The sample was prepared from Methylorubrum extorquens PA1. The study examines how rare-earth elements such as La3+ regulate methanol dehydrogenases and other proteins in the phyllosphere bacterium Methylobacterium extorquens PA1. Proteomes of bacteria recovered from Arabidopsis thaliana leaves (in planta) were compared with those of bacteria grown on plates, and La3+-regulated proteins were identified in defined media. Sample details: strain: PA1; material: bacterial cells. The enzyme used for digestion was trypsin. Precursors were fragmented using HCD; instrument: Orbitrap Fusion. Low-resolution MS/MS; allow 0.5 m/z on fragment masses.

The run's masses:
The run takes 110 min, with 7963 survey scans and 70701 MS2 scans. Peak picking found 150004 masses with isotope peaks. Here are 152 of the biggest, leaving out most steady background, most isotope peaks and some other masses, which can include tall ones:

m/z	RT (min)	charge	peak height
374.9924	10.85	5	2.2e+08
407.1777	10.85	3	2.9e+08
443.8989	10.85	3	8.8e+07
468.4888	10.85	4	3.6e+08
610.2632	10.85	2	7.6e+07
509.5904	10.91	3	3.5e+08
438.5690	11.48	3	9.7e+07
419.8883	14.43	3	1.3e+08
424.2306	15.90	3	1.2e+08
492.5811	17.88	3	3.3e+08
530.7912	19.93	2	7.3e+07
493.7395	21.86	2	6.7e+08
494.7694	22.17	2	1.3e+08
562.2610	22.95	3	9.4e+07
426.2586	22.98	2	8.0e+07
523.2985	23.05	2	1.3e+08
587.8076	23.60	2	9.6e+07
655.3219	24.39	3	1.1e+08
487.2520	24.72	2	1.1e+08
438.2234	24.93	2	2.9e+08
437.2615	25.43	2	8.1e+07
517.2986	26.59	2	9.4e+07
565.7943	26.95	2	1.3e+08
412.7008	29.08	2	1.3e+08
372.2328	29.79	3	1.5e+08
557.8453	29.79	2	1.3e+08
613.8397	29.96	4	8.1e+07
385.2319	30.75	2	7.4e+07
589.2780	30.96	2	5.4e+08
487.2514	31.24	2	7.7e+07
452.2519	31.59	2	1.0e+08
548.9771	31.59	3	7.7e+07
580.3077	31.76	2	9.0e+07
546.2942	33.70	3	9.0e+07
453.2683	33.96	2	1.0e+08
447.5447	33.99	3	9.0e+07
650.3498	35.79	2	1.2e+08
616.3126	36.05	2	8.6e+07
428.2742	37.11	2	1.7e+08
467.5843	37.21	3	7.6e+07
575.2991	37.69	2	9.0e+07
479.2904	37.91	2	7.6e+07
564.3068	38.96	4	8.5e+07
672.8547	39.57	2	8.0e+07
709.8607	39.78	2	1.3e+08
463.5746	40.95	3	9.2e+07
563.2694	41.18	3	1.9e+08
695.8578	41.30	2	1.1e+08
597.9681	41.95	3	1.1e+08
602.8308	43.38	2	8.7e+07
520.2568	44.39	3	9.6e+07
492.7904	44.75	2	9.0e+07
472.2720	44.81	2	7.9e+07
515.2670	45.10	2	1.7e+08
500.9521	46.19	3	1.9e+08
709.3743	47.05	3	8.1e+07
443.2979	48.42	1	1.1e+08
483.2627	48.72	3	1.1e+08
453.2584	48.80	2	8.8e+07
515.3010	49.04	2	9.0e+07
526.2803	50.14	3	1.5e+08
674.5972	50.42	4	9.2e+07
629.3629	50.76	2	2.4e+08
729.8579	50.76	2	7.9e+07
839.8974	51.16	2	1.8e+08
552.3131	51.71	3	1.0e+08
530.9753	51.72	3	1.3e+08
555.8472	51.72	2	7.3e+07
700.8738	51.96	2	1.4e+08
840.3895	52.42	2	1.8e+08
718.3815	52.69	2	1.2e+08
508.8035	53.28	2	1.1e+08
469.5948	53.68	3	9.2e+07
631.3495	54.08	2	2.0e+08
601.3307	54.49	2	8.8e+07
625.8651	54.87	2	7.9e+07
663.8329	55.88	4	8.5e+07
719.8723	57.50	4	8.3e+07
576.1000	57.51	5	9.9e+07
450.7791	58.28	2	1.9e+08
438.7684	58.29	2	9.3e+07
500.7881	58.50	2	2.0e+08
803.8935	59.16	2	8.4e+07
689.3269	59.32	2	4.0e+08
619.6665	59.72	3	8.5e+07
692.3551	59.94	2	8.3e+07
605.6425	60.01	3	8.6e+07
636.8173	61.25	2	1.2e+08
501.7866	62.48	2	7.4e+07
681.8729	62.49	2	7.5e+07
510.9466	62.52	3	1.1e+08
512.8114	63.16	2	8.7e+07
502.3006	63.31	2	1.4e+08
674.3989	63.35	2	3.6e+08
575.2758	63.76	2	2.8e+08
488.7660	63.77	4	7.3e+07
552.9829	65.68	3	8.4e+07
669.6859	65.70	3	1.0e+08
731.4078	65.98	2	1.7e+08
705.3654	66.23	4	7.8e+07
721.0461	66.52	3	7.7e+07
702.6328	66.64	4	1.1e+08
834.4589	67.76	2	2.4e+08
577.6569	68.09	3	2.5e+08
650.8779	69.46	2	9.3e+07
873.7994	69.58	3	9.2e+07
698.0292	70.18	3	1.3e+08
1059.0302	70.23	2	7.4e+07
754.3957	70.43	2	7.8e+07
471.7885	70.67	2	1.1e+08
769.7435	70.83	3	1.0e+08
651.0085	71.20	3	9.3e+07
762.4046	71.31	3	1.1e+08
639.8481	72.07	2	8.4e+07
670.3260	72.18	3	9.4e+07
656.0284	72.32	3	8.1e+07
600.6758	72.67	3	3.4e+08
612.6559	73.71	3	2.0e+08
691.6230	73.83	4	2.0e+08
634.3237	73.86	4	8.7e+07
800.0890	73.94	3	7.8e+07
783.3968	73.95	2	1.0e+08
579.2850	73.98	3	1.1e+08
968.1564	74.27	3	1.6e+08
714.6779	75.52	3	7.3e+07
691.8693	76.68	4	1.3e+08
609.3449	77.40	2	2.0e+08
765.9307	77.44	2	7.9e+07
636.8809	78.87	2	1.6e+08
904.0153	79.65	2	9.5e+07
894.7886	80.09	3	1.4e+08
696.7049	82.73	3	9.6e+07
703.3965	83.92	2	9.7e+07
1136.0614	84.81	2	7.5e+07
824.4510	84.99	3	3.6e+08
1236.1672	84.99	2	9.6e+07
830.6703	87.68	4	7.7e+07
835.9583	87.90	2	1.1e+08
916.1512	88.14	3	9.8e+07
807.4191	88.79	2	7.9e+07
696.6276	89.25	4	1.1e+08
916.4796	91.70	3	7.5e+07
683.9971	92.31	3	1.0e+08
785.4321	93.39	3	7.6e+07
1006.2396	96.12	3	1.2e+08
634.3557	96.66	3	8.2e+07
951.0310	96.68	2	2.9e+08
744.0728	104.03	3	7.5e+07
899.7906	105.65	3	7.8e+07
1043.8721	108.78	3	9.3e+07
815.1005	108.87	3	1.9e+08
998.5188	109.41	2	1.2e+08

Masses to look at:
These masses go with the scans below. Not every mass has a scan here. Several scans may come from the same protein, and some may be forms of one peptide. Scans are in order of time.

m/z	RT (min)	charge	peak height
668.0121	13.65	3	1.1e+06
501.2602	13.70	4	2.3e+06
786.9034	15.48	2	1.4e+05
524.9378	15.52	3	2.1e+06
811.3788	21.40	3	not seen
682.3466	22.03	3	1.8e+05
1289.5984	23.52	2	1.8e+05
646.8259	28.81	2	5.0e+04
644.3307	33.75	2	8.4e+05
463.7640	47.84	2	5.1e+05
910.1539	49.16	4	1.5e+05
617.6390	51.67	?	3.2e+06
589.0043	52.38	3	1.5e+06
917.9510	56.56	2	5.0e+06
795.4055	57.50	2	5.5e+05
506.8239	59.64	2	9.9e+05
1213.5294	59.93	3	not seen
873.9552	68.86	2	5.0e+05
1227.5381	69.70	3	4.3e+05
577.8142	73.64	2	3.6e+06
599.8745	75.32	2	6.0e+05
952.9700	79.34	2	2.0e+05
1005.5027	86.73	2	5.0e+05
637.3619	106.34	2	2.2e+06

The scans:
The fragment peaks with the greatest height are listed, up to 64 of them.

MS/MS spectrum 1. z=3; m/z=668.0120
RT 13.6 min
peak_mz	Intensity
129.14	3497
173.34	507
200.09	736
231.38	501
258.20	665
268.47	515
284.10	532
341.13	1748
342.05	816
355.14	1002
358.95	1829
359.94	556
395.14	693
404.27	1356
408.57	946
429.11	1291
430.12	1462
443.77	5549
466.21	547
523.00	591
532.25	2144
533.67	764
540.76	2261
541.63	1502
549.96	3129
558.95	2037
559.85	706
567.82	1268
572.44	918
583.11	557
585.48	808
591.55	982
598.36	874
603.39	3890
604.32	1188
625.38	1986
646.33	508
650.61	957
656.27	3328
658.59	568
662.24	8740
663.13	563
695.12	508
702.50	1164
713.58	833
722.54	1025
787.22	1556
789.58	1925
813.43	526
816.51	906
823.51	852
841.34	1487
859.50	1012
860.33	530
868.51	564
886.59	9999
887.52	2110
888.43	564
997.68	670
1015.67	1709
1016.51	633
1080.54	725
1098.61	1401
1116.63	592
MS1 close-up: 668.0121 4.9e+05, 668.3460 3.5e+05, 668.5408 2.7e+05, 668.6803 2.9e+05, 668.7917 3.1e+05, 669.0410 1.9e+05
Peak assignments:
y4 404.27
y5 +Q 532.25
y6 +A 603.39
y7 +V 702.50
y8 +S 789.58
y9²⁺ +P 443.77
y10 +E 1015.67
y11²⁺ +K 572.44
y13²⁺ +TA 658.59
y14²⁺ +Q 722.54
y15²⁺ +E 787.22
y16³⁺ +K 567.82
y17³⁺ +A 591.55
y18³⁺ +T 625.38
b2 +ET 231.38
b8 859.50
b10 +KE 1116.63
b10²⁺ 558.95
y9-H2O 868.51
y14-H2O²⁺ 713.58
b3-H2O 284.10
b10-H2O 1098.61
b10-H2O²⁺ 549.96
b11-H2O²⁺ 598.36
b4 or b8²⁺ 430.12
y6-H2O or y17-H2O³⁺ 585.48
y9 or y17²⁺ 886.59
prec-H2O³⁺ 662.24
y6+i 604.32
b8+i 860.33
y10+i 1016.51
Putative IDs:
1. ETAKEQTAKEPSVAQSAAR (0.99)

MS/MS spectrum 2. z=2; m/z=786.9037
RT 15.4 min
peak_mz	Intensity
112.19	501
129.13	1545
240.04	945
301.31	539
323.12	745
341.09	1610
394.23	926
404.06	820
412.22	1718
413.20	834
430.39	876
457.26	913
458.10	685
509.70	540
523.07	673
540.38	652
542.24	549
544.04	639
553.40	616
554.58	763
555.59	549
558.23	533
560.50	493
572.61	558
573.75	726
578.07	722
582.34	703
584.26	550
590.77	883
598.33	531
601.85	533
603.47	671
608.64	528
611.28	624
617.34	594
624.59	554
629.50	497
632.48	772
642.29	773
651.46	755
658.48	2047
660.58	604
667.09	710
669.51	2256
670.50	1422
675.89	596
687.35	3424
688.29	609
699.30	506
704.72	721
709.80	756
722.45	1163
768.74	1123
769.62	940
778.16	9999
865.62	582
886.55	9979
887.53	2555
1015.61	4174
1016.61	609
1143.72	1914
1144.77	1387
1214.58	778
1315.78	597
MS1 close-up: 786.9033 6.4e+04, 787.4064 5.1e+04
Relative to scan 1, the neutral mass is about 429.22 Da lighter. The peaks in common include scan 1's y6, y10, y11²⁺, y13²⁺ and y14²⁺. Moved by the same mass: scan 1's b8 to 430.39 (b4 here), b10 to 687.35 (b6 here).
Peak assignments:
y6 603.47
y9 +PSV 886.55
y10 +E 1015.61
y11 +K 1143.72
y11²⁺ 572.61
y13 +TA 1315.78
y13²⁺ 658.48
y14²⁺ +Q 722.45
b4 430.39
b5 +K 558.23
b6 +E 687.35
b2-H2O 240.04
b3-H2O 341.09
b4-H2O 412.22
b5-H2O 540.38
b6-H2O 669.51
prec-H2O²⁺ 778.16
b6+i 688.29
y9+i 887.53
y10+i 1016.61
y11+i 1144.77
Putative IDs:
1. EQTAKEPSVAQSAAR (0.99)

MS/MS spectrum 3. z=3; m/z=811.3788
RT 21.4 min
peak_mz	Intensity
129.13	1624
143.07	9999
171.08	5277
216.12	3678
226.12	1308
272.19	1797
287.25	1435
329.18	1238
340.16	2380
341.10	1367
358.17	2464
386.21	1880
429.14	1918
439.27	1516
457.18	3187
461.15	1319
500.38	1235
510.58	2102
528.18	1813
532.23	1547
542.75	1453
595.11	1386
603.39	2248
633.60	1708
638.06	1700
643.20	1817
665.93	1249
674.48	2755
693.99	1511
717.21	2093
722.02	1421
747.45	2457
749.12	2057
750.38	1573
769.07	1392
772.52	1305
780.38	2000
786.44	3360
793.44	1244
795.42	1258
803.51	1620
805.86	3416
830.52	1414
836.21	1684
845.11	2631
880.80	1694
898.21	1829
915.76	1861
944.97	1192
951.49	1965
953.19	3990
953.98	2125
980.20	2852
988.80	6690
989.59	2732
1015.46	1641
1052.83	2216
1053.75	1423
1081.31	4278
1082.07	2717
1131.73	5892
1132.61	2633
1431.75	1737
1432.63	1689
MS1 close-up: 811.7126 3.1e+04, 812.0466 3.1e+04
Peak assignments:
y5 461.15
y6 +A 532.23
y7 +A 603.39
y8 +A 674.48
y9 +E 803.51
y15 1431.75
y16²⁺ +K 780.38
y17²⁺ +E 845.11
y19²⁺ +TD 953.19
y20²⁺ +A 988.80
y22²⁺ +GA 1052.83
y23²⁺ +G 1081.31
y24²⁺ +T 1131.73
b2 +AV 171.08
b3 +T 272.19
b4 +G 329.18
b5 +G 386.21
b6 +A 457.18
b7 +A 528.18
b19²⁺ 915.76
y2-H2O 129.13
b6-H2O 439.27
a2 143.07
b25³⁺ or y9-NH3 786.44
y15+i 1432.63
Putative IDs:
1. AVTGGAATDEKPSESNNEAAADKAAG (0.99)

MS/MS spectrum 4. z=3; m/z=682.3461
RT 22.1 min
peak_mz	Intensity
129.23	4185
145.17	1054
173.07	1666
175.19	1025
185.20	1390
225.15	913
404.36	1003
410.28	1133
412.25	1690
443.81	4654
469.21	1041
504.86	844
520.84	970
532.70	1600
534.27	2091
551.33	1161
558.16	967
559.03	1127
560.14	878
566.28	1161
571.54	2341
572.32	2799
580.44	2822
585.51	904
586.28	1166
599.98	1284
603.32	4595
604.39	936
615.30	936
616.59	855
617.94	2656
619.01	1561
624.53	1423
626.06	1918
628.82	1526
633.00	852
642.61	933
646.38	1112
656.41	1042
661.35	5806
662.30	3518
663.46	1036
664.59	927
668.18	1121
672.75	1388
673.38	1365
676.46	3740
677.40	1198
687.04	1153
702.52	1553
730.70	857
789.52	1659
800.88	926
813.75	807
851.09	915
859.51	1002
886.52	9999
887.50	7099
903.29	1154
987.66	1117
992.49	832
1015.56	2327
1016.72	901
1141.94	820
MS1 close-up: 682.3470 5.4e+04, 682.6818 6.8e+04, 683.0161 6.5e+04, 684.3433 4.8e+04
Peak assignments:
y1 +R 175.19
y4 +SAA 404.36
y6 +AQ 603.32
y7 +V 702.52
y8 +S 789.52
y9²⁺ +P 443.81
y10 +E 1015.56
y11²⁺ +K 572.32
y16²⁺ 851.09
b1 +[Carbamyl]-E 173.07
b10²⁺ 580.44
b11²⁺ +P 628.82
a1 145.17
y9 or y17²⁺ 886.52
prec-H2O³⁺ 676.46
y6+i 604.39
y10+i 1016.72
Putative IDs:
1. [Carbamyl]-ETAKEQTAKEPSVAQSAAR (0.50)
2. ETAKEQTAK[Carbamyl]EPSVAQSAAR (0.10)

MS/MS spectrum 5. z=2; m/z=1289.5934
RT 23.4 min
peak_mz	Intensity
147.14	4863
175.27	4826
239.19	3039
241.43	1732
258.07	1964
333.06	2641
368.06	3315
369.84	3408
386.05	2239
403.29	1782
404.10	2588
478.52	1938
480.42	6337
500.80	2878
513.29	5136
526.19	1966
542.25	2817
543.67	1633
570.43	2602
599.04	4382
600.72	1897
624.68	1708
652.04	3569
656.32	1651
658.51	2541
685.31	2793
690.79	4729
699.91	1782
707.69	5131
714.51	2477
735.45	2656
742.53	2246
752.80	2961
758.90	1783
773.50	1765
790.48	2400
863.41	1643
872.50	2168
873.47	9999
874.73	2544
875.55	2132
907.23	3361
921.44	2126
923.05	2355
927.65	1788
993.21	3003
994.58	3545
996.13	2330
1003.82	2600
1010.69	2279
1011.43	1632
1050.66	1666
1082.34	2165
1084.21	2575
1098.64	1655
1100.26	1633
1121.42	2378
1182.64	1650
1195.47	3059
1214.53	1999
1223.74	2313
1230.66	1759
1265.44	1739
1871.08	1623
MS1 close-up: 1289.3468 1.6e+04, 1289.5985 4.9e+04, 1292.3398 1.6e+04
Peak assignments: no ion series assigned
Putative IDs: no confident match

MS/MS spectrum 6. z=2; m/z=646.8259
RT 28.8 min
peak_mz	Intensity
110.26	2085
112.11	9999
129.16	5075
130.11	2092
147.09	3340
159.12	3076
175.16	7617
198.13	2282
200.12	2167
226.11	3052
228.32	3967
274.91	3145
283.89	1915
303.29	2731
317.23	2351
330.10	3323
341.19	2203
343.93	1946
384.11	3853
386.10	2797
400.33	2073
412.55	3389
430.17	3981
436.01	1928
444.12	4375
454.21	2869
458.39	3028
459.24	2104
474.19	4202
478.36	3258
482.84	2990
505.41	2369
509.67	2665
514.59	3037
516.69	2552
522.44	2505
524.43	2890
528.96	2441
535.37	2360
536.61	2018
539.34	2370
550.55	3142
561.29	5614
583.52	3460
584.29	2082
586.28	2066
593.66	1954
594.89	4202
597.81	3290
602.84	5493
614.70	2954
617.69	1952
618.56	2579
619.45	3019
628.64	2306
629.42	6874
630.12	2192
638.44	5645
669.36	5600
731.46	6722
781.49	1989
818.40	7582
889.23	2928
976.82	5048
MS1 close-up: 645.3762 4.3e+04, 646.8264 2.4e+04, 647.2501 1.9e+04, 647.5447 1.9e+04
Peak assignments:
y1 +R 175.16
y4 +EAV 474.19
y5 +S 561.29
y7 +GL 731.46
y8 +S 818.40
y11²⁺ +TSA 539.34
b2 +AS 159.12
b4 +GT 317.23
b3-H2O 198.13
b5-H2O 386.10
Putative IDs:
1. ASGTSASGLSEAVR (0.99)

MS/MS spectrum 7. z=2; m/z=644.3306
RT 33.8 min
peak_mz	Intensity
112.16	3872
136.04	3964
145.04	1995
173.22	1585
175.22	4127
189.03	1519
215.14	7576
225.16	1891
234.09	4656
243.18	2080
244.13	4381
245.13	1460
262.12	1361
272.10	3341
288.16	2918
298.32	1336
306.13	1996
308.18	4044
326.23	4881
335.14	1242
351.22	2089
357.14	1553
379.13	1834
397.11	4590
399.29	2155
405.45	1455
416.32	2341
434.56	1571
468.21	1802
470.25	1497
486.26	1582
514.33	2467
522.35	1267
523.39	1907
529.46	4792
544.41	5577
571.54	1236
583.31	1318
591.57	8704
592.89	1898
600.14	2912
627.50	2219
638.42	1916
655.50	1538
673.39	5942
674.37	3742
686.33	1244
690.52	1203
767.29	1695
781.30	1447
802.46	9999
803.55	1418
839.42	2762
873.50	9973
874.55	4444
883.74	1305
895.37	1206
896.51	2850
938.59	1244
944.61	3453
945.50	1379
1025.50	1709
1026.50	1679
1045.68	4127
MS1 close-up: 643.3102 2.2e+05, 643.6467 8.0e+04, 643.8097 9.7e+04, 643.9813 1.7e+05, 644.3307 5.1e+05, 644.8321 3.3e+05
Peak assignments:
y1 +R 175.22
y2 +L 288.16
y3 +Q 416.32
y4 +Q 544.41
y5 +E 673.39
y6 +E 802.46
y7 +A 873.50
y8 +A 944.61
y9 +T 1045.68
y9²⁺ 523.39
b2 +EL 243.18
b5 +TAA 486.26
y3-NH3 399.29
b2-H2O 225.16
b3-H2O 326.23
a2 215.14
y6+i 803.55
y7+i 874.55
y8+i 945.50
Putative IDs:
1. ELTAAEEQQLR (0.99)

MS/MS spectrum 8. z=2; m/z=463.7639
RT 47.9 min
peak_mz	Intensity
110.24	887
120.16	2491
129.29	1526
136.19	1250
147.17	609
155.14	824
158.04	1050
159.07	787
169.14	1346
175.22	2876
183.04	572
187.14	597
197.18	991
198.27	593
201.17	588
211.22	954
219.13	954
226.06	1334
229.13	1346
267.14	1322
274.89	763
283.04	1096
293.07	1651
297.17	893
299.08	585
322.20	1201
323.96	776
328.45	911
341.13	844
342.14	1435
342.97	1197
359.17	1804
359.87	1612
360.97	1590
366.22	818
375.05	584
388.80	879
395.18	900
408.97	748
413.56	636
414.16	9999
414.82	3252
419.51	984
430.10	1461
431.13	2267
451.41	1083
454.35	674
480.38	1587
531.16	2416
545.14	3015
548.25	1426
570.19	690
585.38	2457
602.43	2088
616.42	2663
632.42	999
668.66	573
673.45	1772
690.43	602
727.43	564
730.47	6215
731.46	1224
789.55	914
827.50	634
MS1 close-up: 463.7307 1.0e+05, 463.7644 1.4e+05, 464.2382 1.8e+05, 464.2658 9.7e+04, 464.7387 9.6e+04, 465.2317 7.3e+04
Peak assignments:
y1 +R 175.22
y5 602.43
y6 +A 673.45
y7 +G 730.47
y8 +P 827.50
y8²⁺ 414.16
b2 +VP 197.18
y5-NH3 585.38
a2 169.14
y7+i 731.46
Putative IDs:
1. VPGAAGLWR (0.99)

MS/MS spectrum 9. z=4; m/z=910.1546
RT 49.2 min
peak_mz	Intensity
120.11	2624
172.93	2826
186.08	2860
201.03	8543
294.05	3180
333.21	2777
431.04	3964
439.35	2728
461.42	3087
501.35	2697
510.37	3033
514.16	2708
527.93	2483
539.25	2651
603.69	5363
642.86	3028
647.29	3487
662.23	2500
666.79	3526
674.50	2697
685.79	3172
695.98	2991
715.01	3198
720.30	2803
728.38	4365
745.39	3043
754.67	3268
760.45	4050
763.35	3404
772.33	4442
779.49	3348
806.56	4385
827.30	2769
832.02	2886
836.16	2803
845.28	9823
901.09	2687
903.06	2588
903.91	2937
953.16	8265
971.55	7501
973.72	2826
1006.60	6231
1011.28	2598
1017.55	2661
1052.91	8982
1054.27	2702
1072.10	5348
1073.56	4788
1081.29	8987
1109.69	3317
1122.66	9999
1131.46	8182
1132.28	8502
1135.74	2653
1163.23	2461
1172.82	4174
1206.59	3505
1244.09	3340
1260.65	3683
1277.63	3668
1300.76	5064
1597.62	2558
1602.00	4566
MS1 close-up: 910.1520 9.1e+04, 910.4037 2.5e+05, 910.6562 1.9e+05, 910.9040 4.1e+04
Against scan 3, this peptide measures about 1205.47 Da heavier. Recurring here: that scan's y8, y17²⁺, y19²⁺, y22²⁺, y23²⁺ and y24²⁺.
Peak assignments:
y8 674.50
y17²⁺ 845.28
y19²⁺ +TD 953.16
y22²⁺ +GAA 1052.91
y23²⁺ +G 1081.29
y24²⁺ +T 1131.46
b2 +EA 201.03
b11 1206.59
b12 +A 1277.63
b17²⁺ 832.02
b25²⁺ 1260.65
b10-H2O 1073.56
y5 or b4 461.42
b5-H2O or y6-H2O 514.16
immonium F 120.11
Putative IDs:
1. EALFAEDDEADAVTGGAATDEKPSESNNEAAADKAAG (0.90)

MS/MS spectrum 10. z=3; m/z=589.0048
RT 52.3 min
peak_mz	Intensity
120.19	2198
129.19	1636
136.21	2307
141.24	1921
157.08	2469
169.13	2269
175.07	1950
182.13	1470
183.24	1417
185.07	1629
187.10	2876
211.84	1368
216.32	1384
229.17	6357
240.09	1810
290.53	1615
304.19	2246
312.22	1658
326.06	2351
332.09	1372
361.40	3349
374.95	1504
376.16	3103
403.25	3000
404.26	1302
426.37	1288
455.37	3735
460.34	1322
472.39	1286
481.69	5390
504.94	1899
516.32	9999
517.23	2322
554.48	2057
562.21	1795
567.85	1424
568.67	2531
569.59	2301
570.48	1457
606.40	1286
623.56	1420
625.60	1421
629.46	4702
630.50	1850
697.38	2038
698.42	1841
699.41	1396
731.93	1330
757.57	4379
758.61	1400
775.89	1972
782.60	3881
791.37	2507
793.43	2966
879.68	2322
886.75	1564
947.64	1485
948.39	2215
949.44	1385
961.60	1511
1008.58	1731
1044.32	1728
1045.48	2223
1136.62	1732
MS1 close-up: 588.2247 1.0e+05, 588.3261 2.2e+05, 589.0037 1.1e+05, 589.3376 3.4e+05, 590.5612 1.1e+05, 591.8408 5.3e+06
Peak assignments:
y1 +R 175.07
y2 +E 304.19
y3 +V 403.25
y4 +L 516.32
y5 +I 629.46
y6 +Q 757.57
y10²⁺ 606.40
b4 455.37
b5 +V 554.48
b7²⁺ +PV 376.16
b8 +E 879.68
b9 +E 1008.58
b9²⁺ 504.94
b10 +Q 1136.62
b11²⁺ +I 625.60
y4+i 517.23
y5+i 630.50
y6+i 758.61
Putative IDs:
1. AINRVPVEEQILVER (0.99)

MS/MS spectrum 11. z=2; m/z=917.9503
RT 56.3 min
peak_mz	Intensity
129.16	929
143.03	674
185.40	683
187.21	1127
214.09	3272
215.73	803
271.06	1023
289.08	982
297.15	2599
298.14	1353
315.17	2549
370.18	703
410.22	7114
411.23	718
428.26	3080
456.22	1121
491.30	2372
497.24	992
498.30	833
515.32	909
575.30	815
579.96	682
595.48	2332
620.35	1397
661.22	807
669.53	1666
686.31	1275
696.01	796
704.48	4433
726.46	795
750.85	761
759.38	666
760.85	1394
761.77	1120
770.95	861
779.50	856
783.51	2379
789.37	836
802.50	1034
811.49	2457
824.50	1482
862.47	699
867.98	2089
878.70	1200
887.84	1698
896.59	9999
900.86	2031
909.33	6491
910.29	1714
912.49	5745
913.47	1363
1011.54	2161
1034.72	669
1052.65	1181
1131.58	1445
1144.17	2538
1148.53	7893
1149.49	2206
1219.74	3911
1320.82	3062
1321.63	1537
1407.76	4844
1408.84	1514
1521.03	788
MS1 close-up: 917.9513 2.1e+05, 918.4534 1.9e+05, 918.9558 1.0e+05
Peak assignments: no ion series assigned
Putative IDs: no confident match

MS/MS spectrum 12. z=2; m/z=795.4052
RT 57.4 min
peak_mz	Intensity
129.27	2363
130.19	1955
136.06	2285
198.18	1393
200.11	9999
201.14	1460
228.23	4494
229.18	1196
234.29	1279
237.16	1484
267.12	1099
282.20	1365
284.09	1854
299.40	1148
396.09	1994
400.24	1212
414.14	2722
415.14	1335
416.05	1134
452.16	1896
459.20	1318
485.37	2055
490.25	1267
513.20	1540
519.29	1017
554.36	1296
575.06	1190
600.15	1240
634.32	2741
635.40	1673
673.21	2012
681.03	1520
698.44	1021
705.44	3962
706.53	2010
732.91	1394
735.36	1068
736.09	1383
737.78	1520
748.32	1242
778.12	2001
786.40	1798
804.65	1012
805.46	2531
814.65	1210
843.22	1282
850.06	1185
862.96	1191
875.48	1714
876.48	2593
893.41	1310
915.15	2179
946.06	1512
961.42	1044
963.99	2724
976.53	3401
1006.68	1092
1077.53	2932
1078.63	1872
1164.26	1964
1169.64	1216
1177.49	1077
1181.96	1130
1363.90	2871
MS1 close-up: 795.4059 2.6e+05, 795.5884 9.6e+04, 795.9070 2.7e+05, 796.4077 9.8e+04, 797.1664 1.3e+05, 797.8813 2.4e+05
Peak assignments:
y2 +SK 234.29
y5 +GDL 519.29
y6 +N[Deamidated] 634.32
y7 +A 705.44
y9 +AV 875.48
y10 +T 976.53
y11 +T 1077.53
b2 +NI 228.23
b4 +AD 414.14
b5 +V 513.20
b3-NH3 282.20
b7-NH3 698.44
a2 200.11
a5 485.37
y7+i 706.53
y11+i 1078.63
Putative IDs:
1. NIADVTTAVAN[Deamidated]GDLSK (0.98)

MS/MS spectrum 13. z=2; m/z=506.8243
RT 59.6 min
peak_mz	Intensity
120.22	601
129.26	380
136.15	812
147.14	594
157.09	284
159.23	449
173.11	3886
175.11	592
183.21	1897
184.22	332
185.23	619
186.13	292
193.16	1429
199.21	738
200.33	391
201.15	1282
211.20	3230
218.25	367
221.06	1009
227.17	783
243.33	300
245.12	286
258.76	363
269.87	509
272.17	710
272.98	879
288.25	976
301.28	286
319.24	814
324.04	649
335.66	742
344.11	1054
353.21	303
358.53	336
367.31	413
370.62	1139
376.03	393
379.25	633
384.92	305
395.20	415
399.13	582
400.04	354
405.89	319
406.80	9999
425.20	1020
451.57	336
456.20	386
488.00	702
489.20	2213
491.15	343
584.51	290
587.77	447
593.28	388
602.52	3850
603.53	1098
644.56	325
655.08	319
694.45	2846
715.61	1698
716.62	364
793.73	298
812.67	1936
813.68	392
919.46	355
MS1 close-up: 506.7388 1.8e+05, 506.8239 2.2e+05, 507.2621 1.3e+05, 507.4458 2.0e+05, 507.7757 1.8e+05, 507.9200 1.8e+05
Peak assignments:
y1 +K 147.14
y2 +A 218.25
y3 +T 319.24
y5 +AV 489.20
y6 +I 602.52
y7 +L 715.61
y8 +P 812.67
y8²⁺ 406.80
b2 +SL 201.15
b7 694.45
y3-H2O 301.28
y6-H2O 584.51
b2-H2O 183.21
a2 173.11
y6+i 603.53
y7+i 716.62
y8+i 813.68
Putative IDs:
1. SLPLIAVTAK (0.99)

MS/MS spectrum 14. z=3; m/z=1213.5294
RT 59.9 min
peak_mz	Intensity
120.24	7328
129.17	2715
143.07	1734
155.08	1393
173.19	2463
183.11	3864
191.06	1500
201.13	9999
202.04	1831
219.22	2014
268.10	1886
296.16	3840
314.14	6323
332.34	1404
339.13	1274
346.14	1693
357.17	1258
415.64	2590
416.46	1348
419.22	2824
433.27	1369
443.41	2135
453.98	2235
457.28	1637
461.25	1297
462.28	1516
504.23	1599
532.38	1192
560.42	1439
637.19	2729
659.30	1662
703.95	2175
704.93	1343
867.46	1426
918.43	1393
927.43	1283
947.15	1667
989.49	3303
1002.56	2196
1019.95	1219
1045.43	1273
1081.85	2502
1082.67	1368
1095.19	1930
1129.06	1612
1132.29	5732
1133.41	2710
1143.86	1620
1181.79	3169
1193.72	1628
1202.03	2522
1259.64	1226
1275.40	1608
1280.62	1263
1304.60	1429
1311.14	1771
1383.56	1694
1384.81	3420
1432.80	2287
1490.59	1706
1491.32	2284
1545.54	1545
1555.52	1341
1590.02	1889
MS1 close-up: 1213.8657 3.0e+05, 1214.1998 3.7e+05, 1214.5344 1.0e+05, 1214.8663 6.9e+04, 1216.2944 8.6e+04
Peak assignments:
y4 346.14
y10 918.43
y12²⁺ +SN 560.42
y15 +PSE 1432.80
y23²⁺ 1081.85
y24²⁺ +T 1132.29
y25²⁺ +V 1181.79
b2 +EA 201.13
b3 +L 314.14
b18²⁺ 867.46
y2-H2O 129.17
b2-H2O 183.11
b3-H2O 296.16
b9-H2O 1002.56
b12-H2O 1259.64
b22-H2O²⁺ 1095.19
a2 173.19
a4 433.27
b4-H2O or y5-H2O 443.41
y5 or b4 461.25
y6 or b5 532.38
y33²⁺ or b32²⁺ 1590.02
immonium F 120.24
Putative IDs:
1. EALFAEDDEADAVTGGAATDEKPSESNN[Deamidated]EAAADKAAG (0.35)
2. EALFAEDDEADAVTGGAATDEKPSESN[Deamidated]NEAAADKAAG (0.05)

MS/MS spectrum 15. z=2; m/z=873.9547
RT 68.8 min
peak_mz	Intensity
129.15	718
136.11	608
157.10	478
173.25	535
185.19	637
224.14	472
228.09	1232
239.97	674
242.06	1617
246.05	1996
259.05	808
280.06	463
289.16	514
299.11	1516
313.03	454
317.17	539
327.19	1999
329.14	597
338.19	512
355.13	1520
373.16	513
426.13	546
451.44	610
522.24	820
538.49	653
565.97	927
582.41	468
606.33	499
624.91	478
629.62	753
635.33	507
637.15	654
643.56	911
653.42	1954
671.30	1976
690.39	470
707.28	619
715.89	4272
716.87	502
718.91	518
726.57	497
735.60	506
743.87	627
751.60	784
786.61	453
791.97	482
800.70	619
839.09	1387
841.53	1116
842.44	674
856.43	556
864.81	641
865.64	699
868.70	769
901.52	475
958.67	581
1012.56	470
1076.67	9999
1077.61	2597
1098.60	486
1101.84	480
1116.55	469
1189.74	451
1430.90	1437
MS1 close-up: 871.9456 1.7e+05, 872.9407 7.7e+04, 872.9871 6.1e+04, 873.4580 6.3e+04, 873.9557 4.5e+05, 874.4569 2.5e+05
Peak assignments:
y2 +YR 338.19
y4 +DL 565.97
y5 +A 637.15
y10 1076.67
y11 +L 1189.74
y14 +PSG 1430.90
y14²⁺ 715.89
y15²⁺ +A 751.60
b3 +SGT 246.05
b4 +A 317.17
b8 671.30
b10 +PA 839.09
y1-H2O 157.10
b3-H2O 228.09
b4-H2O 299.11
b8-H2O 653.42
a4 289.16
immonium Y 136.11
y10+i 1077.61
Putative IDs:
1. SGTAPSGLPAATVADLYR (0.99)

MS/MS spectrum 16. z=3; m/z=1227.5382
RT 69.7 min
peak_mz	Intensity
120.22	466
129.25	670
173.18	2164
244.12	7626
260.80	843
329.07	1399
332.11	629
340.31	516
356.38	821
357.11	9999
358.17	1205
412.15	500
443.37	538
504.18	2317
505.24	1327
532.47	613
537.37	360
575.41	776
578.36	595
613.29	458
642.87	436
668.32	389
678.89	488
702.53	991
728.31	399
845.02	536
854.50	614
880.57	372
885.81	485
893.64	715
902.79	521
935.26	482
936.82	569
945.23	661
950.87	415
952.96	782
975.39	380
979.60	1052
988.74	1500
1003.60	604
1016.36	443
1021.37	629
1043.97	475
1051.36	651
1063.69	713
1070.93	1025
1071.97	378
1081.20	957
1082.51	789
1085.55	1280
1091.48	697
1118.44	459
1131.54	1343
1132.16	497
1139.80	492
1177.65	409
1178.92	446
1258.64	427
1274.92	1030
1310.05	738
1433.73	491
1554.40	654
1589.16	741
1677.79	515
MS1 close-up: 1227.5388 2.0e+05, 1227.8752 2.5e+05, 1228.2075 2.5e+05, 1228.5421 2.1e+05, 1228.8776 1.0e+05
Peak assignments:
y12 1118.44
y17²⁺ 845.02
y18²⁺ +D 902.79
y19²⁺ +T 952.96
y20²⁺ +A 988.74
y23²⁺ +GGA 1081.20
y24²⁺ +T 1131.54
y33²⁺ 1589.16
b1 +[Carbamyl]-E 173.18
b2 +A 244.12
b3 +L 357.11
b4 +F 504.18
b5 +A 575.41
y5-H2O 443.37
y18-H2O²⁺ 893.64
y20-H2O²⁺ 979.60
a17 1677.79
immonium F 120.22
b3+i 358.17
Putative IDs:
1. [Carbamyl]-EALFAEDDEADAVTGGAATDEKPSESNNEAAADKAAG (0.40)

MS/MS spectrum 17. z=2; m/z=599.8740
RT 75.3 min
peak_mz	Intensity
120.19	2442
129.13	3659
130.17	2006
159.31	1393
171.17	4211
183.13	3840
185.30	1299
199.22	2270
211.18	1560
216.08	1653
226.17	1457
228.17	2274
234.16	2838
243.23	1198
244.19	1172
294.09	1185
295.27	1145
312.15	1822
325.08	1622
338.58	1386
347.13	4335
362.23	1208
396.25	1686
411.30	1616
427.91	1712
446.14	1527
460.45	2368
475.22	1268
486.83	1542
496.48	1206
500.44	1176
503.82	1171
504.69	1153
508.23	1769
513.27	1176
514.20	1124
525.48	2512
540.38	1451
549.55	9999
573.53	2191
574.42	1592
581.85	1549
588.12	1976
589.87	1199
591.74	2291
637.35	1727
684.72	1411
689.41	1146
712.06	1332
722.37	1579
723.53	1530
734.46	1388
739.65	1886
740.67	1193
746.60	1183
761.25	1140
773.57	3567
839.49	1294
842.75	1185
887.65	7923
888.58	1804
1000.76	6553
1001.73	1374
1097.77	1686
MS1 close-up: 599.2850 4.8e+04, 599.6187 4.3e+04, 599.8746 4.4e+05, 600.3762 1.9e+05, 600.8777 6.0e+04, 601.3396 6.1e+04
Peak assignments:
y2 +SK 234.16
y3 +L 347.13
y4 +I 460.45
y5 +L 573.53
y7 +SL 773.57
y8 +N 887.65
y9 +L 1000.76
y10 +P 1097.77
y10²⁺ 549.55
b2 +TP 199.22
b3 +L 312.15
b5 +NS 513.27
b7 +LL 739.65
y1-H2O 129.13
a2 171.17
y8+i 888.58
y9+i 1001.73
Putative IDs:
1. TPLNSLLILSK (0.99)

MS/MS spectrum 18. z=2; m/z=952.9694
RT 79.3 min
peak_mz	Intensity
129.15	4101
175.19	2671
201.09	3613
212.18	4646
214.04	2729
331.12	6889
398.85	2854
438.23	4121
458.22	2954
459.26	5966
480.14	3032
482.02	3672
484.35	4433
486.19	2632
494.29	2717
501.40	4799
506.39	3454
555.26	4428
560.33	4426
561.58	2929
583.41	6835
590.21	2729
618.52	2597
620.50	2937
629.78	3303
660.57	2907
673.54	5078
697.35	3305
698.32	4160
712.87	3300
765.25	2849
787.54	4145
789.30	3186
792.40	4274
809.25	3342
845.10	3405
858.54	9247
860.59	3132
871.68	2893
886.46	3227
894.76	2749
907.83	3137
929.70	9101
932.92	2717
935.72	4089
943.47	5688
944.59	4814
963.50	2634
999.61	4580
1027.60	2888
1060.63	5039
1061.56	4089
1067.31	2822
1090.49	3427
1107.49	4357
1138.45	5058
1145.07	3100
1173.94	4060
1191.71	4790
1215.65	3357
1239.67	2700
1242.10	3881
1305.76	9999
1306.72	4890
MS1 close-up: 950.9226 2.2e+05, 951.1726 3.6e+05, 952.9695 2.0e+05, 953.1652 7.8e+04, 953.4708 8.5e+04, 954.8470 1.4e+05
Peak assignments:
y1 +R 175.19
y4 +GQV 459.26
y5 +T 560.33
y6 +L 673.54
y7 +N 787.54
y8 +A 858.54
y9 +A 929.70
y10 +M 1060.63
y11 +M 1191.71
y12 +N 1305.76
b5 501.40
b5-NH3 484.35
b6-NH3 583.41
y10+i 1061.56
y12+i 1306.72
Putative IDs:
1. GLTDNVNMMAANLTGQVR (0.99)

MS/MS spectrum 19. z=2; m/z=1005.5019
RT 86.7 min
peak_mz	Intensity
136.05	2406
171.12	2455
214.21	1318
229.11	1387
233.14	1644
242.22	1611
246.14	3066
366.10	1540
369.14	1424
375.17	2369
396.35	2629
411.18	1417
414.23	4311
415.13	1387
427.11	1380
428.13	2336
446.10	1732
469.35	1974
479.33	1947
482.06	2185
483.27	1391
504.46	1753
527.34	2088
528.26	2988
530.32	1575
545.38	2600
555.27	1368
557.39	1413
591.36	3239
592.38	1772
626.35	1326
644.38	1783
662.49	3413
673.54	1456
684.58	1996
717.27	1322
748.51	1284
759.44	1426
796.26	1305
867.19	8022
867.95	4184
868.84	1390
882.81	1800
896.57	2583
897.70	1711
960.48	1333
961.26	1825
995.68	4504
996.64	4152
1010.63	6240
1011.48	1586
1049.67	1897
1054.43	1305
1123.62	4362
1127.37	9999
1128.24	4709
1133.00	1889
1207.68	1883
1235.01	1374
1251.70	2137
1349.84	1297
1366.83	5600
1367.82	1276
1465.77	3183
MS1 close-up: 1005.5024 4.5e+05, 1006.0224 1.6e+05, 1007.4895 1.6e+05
Peak assignments:
y3 +VTR 375.17
y4 +E 504.46
y5 +S 591.36
y6 +A 662.49
y8 +SF 896.57
y9 +N 1010.63
y10 +L 1123.62
y11 +Q 1251.70
y12 +D 1366.83
y13 +V 1465.77
b4 414.23
b5 +M 545.38
b6 +V 644.38
b7 +D 759.44
b4-H2O 396.35
b5-H2O 527.34
b5-NH3 528.26
a2 171.12
b6-H2O or y11²⁺ 626.35
b4+i 415.13
y8+i 897.70
y9+i 1011.48
y12+i 1367.82
Putative IDs:
1. VVNTMVDQLNSFASEVTR (0.99)

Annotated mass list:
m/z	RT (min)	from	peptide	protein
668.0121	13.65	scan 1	ETAKEQTAKEPSVAQSAAR	Uncharacterized protein (A0A1S1P399)
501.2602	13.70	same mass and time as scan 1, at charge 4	ETAKEQTAKEPSVAQSAAR	Uncharacterized protein (A0A1S1P399)
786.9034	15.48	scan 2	EQTAKEPSVAQSAAR	Uncharacterized protein (A0A1S1P399)
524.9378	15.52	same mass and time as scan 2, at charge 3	EQTAKEPSVAQSAAR	Uncharacterized protein (A0A1S1P399)
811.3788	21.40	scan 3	AVTGGAATDEKPSESNNEAAADKAAG	tig
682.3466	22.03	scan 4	[Carbamyl]-ETAKEQTAKEPSVAQSAAR (only a guess)	Uncharacterized protein (A0A1S1P399), if the peptide is right
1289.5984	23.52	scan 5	unlabelled	-
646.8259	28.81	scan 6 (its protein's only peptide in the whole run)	ASGTSASGLSEAVR	LysR family transcriptional regulator (A0A1S1P3P4) (rests on one peptide)
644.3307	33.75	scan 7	ELTAAEEQQLR	histidine kinase (A0AAX3WLS2)
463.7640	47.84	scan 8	VPGAAGLWR	histidine kinase (A0AAX3WLS2)
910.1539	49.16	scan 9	EALFAEDDEADAVTGGAATDEKPSESNNEAAADKAAG	tig
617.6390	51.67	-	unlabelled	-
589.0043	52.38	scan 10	AINRVPVEEQILVER	histidine kinase (A0AAX3WLS2)
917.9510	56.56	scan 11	unlabelled	-
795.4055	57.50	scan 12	NIADVTTAVAN[Deamidated]GDLSK	histidine kinase (A0AAX3WLS2)
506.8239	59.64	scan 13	SLPLIAVTAK	histidine kinase (A0AAX3WLS2)
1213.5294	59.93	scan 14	EALFAEDDEADAVTGGAATDEKPSESNN[Deamidated]EAAADKAAG (only a guess)	tig, if the peptide is right
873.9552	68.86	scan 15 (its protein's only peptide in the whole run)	SGTAPSGLPAATVADLYR	Conserved protein (Orf7) involved in tetrahydromethanopterin-dependent formaldehyde oxidation (A0A2N9ATX1) (rests on one peptide)
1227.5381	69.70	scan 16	[Carbamyl]-EALFAEDDEADAVTGGAATDEKPSESNNEAAADKAAG (only a guess)	tig, if the peptide is right
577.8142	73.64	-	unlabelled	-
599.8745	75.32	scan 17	TPLNSLLILSK	histidine kinase (A0AAX3WLS2)
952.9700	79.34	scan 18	GLTDNVNMMAANLTGQVR	histidine kinase (A0AAX3WLS2)
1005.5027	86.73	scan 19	VVNTMVDQLNSFASEVTR	histidine kinase (A0AAX3WLS2)
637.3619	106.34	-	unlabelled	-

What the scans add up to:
- Scans 1 and 2: 2 peptides of Uncharacterized protein (BK022_21845, A0A1S1P399, Methylorubrum extorquens). These scans cover residues 34-52 of its 93 residues. Scan 4 may belong here too.
- Scans 3 and 9: 2 peptides of Trigger factor (tig, A9W5F4, Methylorubrum extorquens). These scans cover residues 442-478 of its 478 residues. Scans 14 and 16 may belong here too.
- Scans 7, 8, 10, 12, 13, 17, 18 and 19: 8 peptides of histidine kinase (KEC54_09565, A0AAX3WLS2, Methylorubrum extorquens). These scans cover residues 140-157, 477-492, 643-660, 910-918, 1261-1271, 1733-1743, 1771-1785 and 1868-1877 of its 1937 residues.